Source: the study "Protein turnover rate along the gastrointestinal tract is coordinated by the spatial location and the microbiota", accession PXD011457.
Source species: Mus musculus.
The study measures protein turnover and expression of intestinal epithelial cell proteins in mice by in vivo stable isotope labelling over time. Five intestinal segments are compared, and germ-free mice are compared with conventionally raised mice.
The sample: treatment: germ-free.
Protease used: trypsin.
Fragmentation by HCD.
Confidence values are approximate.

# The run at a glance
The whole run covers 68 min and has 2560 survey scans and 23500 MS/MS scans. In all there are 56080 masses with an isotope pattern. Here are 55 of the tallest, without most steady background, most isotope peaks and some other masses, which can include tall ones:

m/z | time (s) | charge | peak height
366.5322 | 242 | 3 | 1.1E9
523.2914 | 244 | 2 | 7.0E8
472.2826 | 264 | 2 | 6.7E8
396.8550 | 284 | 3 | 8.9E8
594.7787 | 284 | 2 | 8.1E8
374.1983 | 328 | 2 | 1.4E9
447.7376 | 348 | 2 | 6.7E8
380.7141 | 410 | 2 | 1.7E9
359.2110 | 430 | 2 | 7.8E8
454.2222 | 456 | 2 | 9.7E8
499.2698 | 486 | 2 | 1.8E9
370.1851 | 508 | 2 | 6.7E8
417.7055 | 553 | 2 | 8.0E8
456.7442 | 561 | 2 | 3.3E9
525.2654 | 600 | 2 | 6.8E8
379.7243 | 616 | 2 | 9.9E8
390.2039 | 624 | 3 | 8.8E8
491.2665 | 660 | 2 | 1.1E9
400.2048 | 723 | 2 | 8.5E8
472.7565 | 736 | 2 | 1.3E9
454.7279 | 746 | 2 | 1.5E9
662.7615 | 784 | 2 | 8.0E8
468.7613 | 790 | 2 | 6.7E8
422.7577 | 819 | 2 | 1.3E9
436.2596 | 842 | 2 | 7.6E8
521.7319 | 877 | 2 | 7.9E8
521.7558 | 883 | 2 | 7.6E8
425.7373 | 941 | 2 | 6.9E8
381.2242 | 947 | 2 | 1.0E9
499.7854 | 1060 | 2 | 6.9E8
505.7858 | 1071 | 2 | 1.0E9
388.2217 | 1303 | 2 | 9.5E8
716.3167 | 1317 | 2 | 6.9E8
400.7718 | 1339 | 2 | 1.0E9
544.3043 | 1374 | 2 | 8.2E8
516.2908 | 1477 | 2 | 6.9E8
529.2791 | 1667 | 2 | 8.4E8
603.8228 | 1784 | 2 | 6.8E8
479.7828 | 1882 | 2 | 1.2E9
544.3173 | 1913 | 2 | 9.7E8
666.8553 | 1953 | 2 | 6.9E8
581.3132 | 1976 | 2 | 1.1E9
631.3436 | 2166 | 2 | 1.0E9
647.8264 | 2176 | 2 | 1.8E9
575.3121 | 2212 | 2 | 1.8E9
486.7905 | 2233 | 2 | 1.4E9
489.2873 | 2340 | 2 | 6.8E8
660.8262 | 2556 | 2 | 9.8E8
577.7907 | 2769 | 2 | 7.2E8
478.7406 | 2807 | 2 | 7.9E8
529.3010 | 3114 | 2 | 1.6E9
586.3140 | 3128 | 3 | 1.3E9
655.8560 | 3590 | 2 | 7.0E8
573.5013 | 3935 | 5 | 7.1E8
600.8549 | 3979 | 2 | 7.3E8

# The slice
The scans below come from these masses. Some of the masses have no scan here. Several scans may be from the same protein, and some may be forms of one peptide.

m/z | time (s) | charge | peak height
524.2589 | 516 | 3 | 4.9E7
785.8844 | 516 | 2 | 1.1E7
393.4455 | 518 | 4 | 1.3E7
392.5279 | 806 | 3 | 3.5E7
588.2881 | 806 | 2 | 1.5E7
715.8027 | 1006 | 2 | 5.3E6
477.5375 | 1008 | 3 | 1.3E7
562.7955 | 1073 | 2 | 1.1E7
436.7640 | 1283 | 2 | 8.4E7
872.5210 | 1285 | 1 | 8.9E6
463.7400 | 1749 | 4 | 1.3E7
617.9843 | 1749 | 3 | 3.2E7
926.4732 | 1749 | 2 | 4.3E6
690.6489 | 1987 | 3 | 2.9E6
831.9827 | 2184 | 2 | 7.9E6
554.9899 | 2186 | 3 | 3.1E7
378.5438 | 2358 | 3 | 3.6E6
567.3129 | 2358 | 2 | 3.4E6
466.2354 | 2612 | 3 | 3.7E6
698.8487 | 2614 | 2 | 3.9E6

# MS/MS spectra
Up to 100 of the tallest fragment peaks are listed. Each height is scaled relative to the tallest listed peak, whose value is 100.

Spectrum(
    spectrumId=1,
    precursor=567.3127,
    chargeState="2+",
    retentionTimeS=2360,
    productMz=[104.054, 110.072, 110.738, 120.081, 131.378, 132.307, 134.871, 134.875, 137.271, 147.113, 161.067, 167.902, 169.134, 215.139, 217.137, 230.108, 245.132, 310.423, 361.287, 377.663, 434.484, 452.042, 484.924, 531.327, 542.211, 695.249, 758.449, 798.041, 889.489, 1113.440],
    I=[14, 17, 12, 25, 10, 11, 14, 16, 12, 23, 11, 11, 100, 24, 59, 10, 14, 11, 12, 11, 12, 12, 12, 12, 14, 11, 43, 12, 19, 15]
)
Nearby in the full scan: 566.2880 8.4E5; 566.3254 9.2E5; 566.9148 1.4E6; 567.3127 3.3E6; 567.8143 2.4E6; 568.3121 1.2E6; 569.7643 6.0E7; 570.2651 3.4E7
Hits:
- LMMNLLRDK - 98%
Identified fragments: imm M 104.054, y1 147.113, a2 217.137, b2 245.132, y4 531.327, y6 758.449, y7 889.489

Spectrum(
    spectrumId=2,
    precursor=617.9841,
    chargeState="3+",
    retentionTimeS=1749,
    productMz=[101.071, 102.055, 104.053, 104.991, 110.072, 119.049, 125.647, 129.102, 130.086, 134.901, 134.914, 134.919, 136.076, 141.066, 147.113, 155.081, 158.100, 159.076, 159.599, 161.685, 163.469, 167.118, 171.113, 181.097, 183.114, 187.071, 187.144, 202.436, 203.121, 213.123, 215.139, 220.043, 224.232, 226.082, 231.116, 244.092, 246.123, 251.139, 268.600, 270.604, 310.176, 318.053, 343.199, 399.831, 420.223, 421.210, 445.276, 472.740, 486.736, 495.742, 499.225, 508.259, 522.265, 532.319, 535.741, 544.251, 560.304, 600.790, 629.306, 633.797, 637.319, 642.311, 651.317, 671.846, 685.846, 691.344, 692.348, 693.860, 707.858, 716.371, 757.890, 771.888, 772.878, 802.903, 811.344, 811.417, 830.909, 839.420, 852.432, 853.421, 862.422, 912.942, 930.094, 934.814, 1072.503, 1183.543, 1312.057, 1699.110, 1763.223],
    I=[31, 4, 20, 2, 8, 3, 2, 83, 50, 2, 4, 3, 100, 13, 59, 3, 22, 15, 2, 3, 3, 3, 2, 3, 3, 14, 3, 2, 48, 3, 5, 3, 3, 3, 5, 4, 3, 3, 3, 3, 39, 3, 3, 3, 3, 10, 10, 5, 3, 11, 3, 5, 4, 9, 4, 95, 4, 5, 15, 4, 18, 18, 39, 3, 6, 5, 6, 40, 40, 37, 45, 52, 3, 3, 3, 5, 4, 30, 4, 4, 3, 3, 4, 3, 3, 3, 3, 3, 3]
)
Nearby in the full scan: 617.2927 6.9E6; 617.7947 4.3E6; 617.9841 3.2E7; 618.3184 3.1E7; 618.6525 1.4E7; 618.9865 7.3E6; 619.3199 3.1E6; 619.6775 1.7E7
Hits:
- MVGENRREDITLQYK - 99%
Identified fragments: imm Q 101.071, imm E 102.055, imm M 104.053, y1-H2O 129.102, y1-NH3 130.086, imm Y 136.076, y1 147.113, internal-GE-CO 159.076, internal-GE 187.071, internal-IT-CO 187.144, a2 203.121, internal-IT 215.139, internal-EN-H2O 226.082, b2 231.116, internal-EN 244.092, y2 310.176, internal-TLQ 343.199, y3-H2O 420.223, y3-NH3 421.210, b8++ 486.736, b9-NH3++ 535.741, b9++ 544.251, b10++ 600.790, b11-H2O++ 642.311, b11++ 651.317, b12++ 707.858, b13++ 771.888, y13-NH3++ 802.903, y13++ 811.417, y14-NH3++ 852.432, b14++ 853.421, b10-NH3 1183.543

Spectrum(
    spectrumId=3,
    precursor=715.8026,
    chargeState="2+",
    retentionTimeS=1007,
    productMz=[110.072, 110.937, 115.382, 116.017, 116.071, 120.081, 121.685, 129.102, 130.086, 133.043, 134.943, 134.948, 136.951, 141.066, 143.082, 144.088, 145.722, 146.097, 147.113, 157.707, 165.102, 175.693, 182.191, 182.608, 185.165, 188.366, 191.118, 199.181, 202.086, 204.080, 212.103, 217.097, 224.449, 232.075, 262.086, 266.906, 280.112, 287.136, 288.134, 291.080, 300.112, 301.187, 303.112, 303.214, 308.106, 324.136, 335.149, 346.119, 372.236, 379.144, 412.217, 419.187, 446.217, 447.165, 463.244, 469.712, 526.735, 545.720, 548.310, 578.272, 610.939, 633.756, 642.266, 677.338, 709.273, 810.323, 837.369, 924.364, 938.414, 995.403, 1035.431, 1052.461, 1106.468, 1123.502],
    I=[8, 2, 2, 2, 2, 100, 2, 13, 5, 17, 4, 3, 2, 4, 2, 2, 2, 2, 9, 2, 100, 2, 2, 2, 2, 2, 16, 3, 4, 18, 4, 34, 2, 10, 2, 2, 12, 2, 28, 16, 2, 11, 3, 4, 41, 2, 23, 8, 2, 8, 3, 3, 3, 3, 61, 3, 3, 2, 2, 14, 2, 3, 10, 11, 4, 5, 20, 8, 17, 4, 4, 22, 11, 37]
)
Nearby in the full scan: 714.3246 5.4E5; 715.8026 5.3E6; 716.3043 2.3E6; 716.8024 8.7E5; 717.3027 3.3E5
Hits:
- FC[Carbamidomethyl]ANTC[Carbamidomethyl]VDC[Carbamidomethyl]RK - 99%
Identified fragments: imm F 120.081, y1-H2O 129.102, y1-NH3 130.086, imm C(cam) 133.043, y1 147.113, internal-C[Carbamidomethyl]A-CO 204.080, internal-C[Carbamidomethyl]A 232.075, internal-TC[Carbamidomethyl] 262.086, a2 280.112, internal-ANT 287.136, y2 303.214, b2 308.106, internal-C[Carbamidomethyl]AN 346.119, b3 379.144, y6++ 419.187, y3-NH3 446.217, internal-C[Carbamidomethyl]ANT 447.165, y3 463.244, y7++ 469.712, y8++ 526.735, y4 578.272, y10++ 642.266, y5 677.338, y6 837.369, y7 938.414, y8-NH3 1035.431, y8 1052.461, y9-NH3 1106.468, y9 1123.502

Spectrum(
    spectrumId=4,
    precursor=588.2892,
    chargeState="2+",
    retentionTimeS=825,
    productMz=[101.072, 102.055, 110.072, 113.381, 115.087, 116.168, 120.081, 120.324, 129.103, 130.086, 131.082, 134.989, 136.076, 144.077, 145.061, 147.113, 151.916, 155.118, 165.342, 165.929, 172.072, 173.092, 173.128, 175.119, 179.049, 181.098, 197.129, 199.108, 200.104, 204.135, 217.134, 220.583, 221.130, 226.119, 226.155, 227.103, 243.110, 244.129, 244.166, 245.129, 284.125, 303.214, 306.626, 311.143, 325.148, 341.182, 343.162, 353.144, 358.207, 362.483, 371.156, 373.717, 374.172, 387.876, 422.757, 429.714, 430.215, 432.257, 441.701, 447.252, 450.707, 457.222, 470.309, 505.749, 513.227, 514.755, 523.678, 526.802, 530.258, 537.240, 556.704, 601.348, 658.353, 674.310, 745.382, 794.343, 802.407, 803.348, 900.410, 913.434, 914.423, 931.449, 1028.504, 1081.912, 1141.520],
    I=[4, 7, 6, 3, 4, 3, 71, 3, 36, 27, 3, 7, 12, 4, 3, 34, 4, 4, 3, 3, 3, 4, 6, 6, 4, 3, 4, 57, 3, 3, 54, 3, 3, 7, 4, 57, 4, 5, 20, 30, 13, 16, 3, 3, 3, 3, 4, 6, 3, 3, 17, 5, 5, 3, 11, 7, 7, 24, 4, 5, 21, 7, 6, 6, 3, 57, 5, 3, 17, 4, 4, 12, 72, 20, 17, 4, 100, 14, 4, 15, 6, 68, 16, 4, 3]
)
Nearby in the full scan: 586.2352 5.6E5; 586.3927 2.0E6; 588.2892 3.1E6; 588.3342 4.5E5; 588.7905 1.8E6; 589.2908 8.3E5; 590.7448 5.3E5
Hits:
- FPEGSPEERK - 99%
Identified fragments: imm E 102.055, imm F 120.081, y1-H2O 129.103, y1-NH3 130.086, internal-GS 145.061, y1 147.113, internal-PE-CO 199.108, a2 217.134, internal-PE 227.103, b2 245.129, internal-PEG 284.125, y2 303.214, internal-PEGS 371.156, b3 374.172, y3 432.257, y8-H2O++ 457.222, y9-H2O++ 505.749, y9++ 514.755, y5 658.353, y6 745.382, y7 802.407, y8-H2O 913.434, y8-NH3 914.423, y8 931.449, y9 1028.504

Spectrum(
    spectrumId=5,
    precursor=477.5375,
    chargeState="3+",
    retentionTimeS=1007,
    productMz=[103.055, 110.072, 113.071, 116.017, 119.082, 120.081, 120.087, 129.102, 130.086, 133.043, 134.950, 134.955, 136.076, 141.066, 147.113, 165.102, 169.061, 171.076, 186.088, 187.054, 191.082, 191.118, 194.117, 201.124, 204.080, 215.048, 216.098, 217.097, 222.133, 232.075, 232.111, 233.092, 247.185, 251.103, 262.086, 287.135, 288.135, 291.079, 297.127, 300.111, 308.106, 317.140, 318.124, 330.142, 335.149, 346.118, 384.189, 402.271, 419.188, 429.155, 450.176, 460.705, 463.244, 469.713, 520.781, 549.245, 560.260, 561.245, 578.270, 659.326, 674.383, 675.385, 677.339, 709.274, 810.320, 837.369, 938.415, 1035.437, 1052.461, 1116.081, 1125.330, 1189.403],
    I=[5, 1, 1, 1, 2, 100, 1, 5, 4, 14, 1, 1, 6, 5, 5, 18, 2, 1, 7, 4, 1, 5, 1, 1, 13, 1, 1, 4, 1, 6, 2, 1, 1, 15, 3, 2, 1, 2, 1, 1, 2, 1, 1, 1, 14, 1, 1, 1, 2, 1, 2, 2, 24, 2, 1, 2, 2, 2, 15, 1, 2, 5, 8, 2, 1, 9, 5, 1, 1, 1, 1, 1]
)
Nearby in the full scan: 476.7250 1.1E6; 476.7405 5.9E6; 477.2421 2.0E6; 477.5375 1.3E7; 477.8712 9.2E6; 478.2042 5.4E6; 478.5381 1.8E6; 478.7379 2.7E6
Same neutral mass as scan 3, at another charge and at about the same time. Shared peaks include scan 3's y3, y4, y5, y6, y6++, y7, y7++ and y8.
Hits:
- FC[Carbamidomethyl]ANTC[Carbamidomethyl]VDC[Carbamidomethyl]RK - 99%
Identified fragments: imm F 120.081, y1-H2O 129.102, y1-NH3 130.086, imm C(cam) 133.043, y1 147.113, internal-AN 186.088, internal-C[Carbamidomethyl]A-CO 204.080, internal-NT 216.098, internal-C[Carbamidomethyl]A 232.075, internal-TC[Carbamidomethyl] 262.086, internal-ANT 287.135, b2 308.106, internal-C[Carbamidomethyl]R 317.140, internal-C[Carbamidomethyl]AN 346.118, y6++ 419.188, y7-H2O++ 460.705, y3 463.244, y7++ 469.713, y4-H2O 560.260, y4-NH3 561.245, y4 578.270, y5-H2O 659.326, y5 677.339, y6 837.369, y7 938.415, y8-NH3 1035.437, y8 1052.461

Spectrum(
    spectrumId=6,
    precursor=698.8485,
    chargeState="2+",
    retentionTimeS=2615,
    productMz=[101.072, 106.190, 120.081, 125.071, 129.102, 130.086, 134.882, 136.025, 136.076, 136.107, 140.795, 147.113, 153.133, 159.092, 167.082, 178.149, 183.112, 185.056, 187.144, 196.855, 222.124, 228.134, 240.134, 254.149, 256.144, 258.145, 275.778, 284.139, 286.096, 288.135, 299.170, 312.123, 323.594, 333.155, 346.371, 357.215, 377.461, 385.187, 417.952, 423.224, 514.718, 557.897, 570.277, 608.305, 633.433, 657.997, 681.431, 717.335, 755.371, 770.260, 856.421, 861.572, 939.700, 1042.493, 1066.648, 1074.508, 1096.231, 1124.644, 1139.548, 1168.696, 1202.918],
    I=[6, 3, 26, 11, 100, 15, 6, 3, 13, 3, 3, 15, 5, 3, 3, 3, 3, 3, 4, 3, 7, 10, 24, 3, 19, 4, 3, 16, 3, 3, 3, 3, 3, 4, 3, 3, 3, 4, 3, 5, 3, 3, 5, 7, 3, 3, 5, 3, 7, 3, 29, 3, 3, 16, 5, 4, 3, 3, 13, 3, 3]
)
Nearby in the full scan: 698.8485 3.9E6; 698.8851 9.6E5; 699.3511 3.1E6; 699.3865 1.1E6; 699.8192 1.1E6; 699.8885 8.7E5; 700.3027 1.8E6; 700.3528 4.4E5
Hits:
- EKPWTFGQFEK - 99%
Identified fragments: imm Q 101.072, imm F 120.081, y1-H2O 129.102, y1-NH3 130.086, y1 147.113, imm W 159.092, b2-H2O 240.134, b2 258.145, internal-FGQ 333.155, internal-PWT 385.187, y3 423.224, y9++ 570.277, y5 608.305, internal-PWTFGQ 717.335, y6 755.371, y7 856.421, y8 1042.493, y9 1139.548

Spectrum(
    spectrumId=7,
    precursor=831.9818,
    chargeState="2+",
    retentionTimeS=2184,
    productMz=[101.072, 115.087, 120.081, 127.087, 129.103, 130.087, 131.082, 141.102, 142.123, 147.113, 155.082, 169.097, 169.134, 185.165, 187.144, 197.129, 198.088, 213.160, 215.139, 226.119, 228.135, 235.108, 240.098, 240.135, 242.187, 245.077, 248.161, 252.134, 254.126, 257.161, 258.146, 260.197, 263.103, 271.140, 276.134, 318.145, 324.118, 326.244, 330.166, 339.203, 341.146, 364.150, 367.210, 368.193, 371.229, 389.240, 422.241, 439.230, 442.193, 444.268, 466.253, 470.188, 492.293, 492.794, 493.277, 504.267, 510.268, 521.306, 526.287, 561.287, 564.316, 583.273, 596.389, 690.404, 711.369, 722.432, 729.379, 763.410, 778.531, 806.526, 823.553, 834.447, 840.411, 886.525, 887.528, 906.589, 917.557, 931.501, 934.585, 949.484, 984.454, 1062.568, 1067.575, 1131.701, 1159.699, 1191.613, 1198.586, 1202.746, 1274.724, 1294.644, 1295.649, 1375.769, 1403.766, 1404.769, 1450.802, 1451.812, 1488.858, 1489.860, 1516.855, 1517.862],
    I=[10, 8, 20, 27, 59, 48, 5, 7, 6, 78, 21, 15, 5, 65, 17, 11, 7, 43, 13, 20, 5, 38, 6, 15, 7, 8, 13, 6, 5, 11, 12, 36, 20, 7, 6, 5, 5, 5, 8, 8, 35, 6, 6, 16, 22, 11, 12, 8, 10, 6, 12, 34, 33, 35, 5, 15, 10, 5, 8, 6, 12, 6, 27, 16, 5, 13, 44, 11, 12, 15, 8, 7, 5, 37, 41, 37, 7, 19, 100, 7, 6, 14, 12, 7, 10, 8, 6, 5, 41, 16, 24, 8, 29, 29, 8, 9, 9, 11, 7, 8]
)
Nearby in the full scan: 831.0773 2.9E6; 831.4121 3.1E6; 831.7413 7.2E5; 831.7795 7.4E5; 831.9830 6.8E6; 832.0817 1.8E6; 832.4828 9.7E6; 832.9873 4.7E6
Hits:
- VILNRPLQPQDELK - 99%
Identified fragments: imm Q 101.072, y1-H2O 129.103, y1-NH3 130.087, y1 147.113, a2 185.165, b2 213.160, y2-H2O 242.187, y2 260.197, b3 326.244, internal-PLQ 339.203, internal-PQD 341.146, y3-H2O 371.229, y3 389.240, internal-PQDE 470.188, y4 504.267, internal-PLQPQ 564.316, internal-PQDEL 583.273, b5 596.389, y6-H2O 711.369, y6 729.379, a7 778.531, b7 806.526, y7-NH3 840.411, a8 906.589, b8-NH3 917.557, b8 934.585, y9 1067.575, a10 1131.701, b10 1159.699, b11 1274.724, a12 1375.769, b12 1403.766, b12 isotope 1404.769, y12 1450.802, y12 isotope 1451.812, a13 1488.858, a13 isotope 1489.860, b13 1516.855, b13 isotope 1517.862

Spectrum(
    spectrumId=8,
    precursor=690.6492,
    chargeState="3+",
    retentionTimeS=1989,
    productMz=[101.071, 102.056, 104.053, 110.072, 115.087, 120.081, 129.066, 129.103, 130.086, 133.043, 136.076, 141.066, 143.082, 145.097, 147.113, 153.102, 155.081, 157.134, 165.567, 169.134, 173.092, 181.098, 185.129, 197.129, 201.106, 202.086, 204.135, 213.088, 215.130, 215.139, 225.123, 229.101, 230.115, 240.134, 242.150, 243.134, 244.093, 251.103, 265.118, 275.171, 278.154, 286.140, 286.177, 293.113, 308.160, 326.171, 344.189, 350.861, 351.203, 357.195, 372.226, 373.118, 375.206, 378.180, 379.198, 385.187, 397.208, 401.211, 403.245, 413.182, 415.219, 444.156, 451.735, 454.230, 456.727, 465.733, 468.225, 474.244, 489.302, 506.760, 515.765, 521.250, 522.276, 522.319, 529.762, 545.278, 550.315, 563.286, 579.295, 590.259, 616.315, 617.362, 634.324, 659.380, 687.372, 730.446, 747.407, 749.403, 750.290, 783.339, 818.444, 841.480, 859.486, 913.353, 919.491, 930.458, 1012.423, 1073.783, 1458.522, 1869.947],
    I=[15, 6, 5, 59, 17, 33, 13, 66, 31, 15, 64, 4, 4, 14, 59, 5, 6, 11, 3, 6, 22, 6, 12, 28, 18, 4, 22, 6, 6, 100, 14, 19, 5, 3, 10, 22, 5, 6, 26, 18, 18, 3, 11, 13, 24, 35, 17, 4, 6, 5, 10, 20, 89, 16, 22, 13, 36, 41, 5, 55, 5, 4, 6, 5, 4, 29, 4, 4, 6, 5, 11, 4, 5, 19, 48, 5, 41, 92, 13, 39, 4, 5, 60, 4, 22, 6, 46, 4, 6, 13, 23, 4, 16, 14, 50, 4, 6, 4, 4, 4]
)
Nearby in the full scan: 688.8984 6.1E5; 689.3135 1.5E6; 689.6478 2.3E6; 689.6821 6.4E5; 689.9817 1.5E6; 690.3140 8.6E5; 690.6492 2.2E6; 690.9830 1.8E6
Hits:
- RFVFHNEQVYC[Carbamidomethyl]PDC[Carbamidomethyl]AK - 99%
Identified fragments: imm Q 101.071, imm E 102.056, imm H 110.072, imm F 120.081, y1-H2O 129.103, y1-NH3 130.086, imm C(cam) 133.043, imm Y 136.076, y1 147.113, b5++ 344.189, internal-C[Carbamidomethyl]PD 373.118, y3 378.180, b6++ 401.211, b3 403.245, internal-PDC[Carbamidomethyl]A 444.156, b7-H2O++ 456.727, b7++ 465.733, b8-NH3++ 521.250, a4 522.319, b8++ 529.762, b4 550.315, b9++ 579.295, y5 590.259, a5 659.380, b5 687.372, y6 750.290, y7 913.353, b7 930.458, y8 1012.423

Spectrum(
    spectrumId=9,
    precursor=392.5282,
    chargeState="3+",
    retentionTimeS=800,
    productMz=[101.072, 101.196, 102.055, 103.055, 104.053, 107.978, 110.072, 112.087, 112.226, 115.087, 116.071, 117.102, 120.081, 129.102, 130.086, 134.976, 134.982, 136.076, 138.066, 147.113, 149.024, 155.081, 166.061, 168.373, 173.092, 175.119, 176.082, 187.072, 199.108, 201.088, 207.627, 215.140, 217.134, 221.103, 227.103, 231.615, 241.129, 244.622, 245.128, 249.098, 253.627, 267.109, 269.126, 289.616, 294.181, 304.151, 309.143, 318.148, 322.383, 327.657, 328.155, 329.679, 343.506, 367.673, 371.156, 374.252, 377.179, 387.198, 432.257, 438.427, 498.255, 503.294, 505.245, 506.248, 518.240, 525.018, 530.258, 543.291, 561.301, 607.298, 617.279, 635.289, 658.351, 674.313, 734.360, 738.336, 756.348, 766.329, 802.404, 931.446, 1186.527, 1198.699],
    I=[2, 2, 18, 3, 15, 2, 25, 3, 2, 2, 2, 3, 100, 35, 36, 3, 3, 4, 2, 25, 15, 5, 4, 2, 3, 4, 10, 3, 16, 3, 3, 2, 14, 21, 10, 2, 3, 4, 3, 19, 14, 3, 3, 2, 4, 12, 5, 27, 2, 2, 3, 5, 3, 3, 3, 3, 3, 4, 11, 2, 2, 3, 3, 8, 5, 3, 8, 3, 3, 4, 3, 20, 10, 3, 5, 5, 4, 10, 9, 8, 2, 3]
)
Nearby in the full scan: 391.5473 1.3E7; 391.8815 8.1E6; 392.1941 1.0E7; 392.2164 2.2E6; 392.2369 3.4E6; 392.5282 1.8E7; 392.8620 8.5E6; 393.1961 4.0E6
Same neutral mass as scan 4, at another charge and at about the same time. Recurring here: scan 4's b2, y1, y3, y5, y7 and y8.
Hits:
- FPEGSPEERK - 99%
Identified fragments: imm E 102.055, imm R-NH3 112.087, imm F 120.081, y1-H2O 129.102, y1-NH3 130.086, y1 147.113, y3-H2O++ 207.627, a2 217.134, b2 245.128, y5++ 329.679, y9+++ 343.506, internal-PEGS 371.156, y3 432.257, y4-H2O 543.291, y4 561.301, y5 658.351, y7 802.404, y8 931.446

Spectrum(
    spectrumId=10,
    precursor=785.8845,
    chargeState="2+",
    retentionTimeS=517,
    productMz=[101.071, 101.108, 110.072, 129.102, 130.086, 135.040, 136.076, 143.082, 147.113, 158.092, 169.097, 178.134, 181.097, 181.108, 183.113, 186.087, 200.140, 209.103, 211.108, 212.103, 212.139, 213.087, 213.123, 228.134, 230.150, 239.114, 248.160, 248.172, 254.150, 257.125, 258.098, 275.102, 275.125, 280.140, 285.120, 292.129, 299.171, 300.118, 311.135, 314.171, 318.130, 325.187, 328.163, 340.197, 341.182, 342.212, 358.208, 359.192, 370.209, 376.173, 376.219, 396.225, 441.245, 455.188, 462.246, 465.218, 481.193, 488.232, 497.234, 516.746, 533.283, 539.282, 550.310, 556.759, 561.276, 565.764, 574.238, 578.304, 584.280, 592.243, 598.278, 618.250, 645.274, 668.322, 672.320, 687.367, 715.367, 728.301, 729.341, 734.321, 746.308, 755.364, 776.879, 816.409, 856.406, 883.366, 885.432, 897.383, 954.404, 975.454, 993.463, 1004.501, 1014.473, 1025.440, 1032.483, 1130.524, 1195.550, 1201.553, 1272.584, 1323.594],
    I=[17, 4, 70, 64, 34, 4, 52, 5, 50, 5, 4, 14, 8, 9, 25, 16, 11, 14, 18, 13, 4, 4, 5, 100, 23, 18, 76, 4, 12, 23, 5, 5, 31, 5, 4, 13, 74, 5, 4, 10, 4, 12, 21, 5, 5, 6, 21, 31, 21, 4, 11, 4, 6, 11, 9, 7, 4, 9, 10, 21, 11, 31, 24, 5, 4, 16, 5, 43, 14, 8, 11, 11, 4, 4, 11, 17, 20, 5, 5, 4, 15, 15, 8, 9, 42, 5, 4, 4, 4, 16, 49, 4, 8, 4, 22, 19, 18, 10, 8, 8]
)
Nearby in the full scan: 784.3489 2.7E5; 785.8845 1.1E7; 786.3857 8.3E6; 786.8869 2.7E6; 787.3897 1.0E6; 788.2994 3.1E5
Hits:
- LNAAAHHTSEYQTK - 99%
Identified fragments: imm Q 101.071, imm K 101.108, imm H 110.072, y1-H2O 129.102, y1-NH3 130.086, imm Y 136.076, internal-AA 143.082, y1 147.113, internal-NA-CO 158.092, internal-AH-CO 181.108, internal-NA 186.087, a2 200.140, internal-AH 209.103, b2-NH3 211.108, b2 228.134, y2-H2O 230.150, internal-HT 239.114, y2 248.160, internal-NAA 257.125, internal-HH 275.125, internal-AAH 280.140, internal-YQ 292.129, b3 299.171, internal-TSE-H2O 300.118, internal-TSE 318.130, internal-NAAA 328.163, a4 342.212, y3-H2O 358.208, y3-NH3 359.192, b4 370.209, internal-HHT 376.173, y3 376.219, b5 441.245, internal-HTSE 455.188, internal-TSEY 481.193, y8-H2O++ 488.232, y8++ 497.234, b10++ 516.746, y4 539.282, a6 550.310, y9-H2O++ 556.759, b6-NH3 561.276, y9++ 565.764, b6 578.304, b11++ 598.278, y5 668.322, y12++ 672.320, a7 687.367, b7 715.367, y13++ 729.341, precursor-H2O++ 776.879, b8 816.409, y7 856.406, b9-H2O 885.432, y8-H2O 975.454, y8 993.463, b10-H2O 1014.473, b10 1032.483, y9 1130.524, b11 1195.550, y10 1201.553

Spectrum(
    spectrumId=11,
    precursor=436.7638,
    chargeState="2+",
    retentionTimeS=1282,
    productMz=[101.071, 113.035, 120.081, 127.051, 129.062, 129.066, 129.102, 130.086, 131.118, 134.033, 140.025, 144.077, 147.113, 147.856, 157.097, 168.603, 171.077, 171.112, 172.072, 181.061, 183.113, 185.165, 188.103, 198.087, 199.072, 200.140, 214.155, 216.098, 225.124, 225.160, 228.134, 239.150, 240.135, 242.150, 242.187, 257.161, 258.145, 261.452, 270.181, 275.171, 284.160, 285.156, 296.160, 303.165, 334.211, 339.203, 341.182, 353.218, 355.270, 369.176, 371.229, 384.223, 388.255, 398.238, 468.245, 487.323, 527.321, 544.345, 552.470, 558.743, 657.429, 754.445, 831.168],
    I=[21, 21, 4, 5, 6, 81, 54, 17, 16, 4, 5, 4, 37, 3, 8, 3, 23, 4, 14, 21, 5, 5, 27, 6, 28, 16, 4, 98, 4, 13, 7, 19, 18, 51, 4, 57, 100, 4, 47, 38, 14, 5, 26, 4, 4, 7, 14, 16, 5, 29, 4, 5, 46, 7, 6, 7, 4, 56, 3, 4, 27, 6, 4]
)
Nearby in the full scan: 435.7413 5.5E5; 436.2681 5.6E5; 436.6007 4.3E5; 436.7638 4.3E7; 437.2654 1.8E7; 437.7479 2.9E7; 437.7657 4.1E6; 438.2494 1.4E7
Hits:
- TNLGVIQK - 99%
Identified fragments: imm Q 101.071, y1-H2O 129.102, y1-NH3 130.086, y1 147.113, internal-GV 157.097, internal-LG 171.112, a2 188.103, b2-H2O 198.087, b2-NH3 199.072, internal-NL-CO 200.140, internal-IQ-CO 214.155, b2 216.098, internal-NL 228.134, internal-IQ 242.150, y2-H2O 257.161, y2-NH3 258.145, internal-LGV 270.181, y2 275.171, internal-NLG 285.156, b4-NH3 369.176, y3-NH3 371.229, internal-NLGV 384.223, y3 388.255, internal-GVIQ 398.238, b5-NH3 468.245, y4 487.323, y5-NH3 527.321, y5 544.345, y6 657.429, y7-NH3 754.445

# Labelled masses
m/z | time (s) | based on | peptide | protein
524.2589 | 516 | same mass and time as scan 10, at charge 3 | LNAAAHHTSEYQTK | Tgm4
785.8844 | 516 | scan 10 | LNAAAHHTSEYQTK | Tgm4
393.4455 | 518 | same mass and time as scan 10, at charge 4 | LNAAAHHTSEYQTK | Tgm4
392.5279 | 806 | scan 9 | FPEGSPEERK | Tgm4
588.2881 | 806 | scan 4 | FPEGSPEERK | Tgm4
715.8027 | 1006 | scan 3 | FC[Carbamidomethyl]ANTC[Carbamidomethyl]VDC[Carbamidomethyl]RK | Fhl1
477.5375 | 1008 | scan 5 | FC[Carbamidomethyl]ANTC[Carbamidomethyl]VDC[Carbamidomethyl]RK | Fhl1
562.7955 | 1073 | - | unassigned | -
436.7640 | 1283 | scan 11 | TNLGVIQK | Tgm4
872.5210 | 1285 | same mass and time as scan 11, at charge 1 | TNLGVIQK | Tgm4
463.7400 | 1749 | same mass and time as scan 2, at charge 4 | MVGENRREDITLQYK | a variant or close relative of Tgm4
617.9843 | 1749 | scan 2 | MVGENRREDITLQYK | a variant or close relative of Tgm4
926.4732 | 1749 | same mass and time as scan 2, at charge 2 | MVGENRREDITLQYK | a variant or close relative of Tgm4
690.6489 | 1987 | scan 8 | RFVFHNEQVYC[Carbamidomethyl]PDC[Carbamidomethyl]AK | Fhl1
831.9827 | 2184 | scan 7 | VILNRPLQPQDELK | Tgm4
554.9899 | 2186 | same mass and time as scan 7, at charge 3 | VILNRPLQPQDELK | Tgm4
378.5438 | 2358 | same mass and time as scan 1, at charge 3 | LMMNLLRDK | Cab39 (or a close relative)
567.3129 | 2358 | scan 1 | LMMNLLRDK | Cab39 (or a close relative)
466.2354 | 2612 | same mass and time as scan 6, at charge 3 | EKPWTFGQFEK | Tgm4
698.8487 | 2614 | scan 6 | EKPWTFGQFEK | Tgm4

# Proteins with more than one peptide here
- Scans 2, 4, 6, 7, 9, 10 and 11: 6 peptides of Protein-glutamine gamma-glutamyltransferase 4 (Tgm4, Q8BZH1) or of its close relatives.
- Scans 3, 5 and 8: 2 peptides of Four and a half LIM domains protein 1 (Fhl1, P97447). These scans cover residues 35-45 and 263-278 of its 280 residues.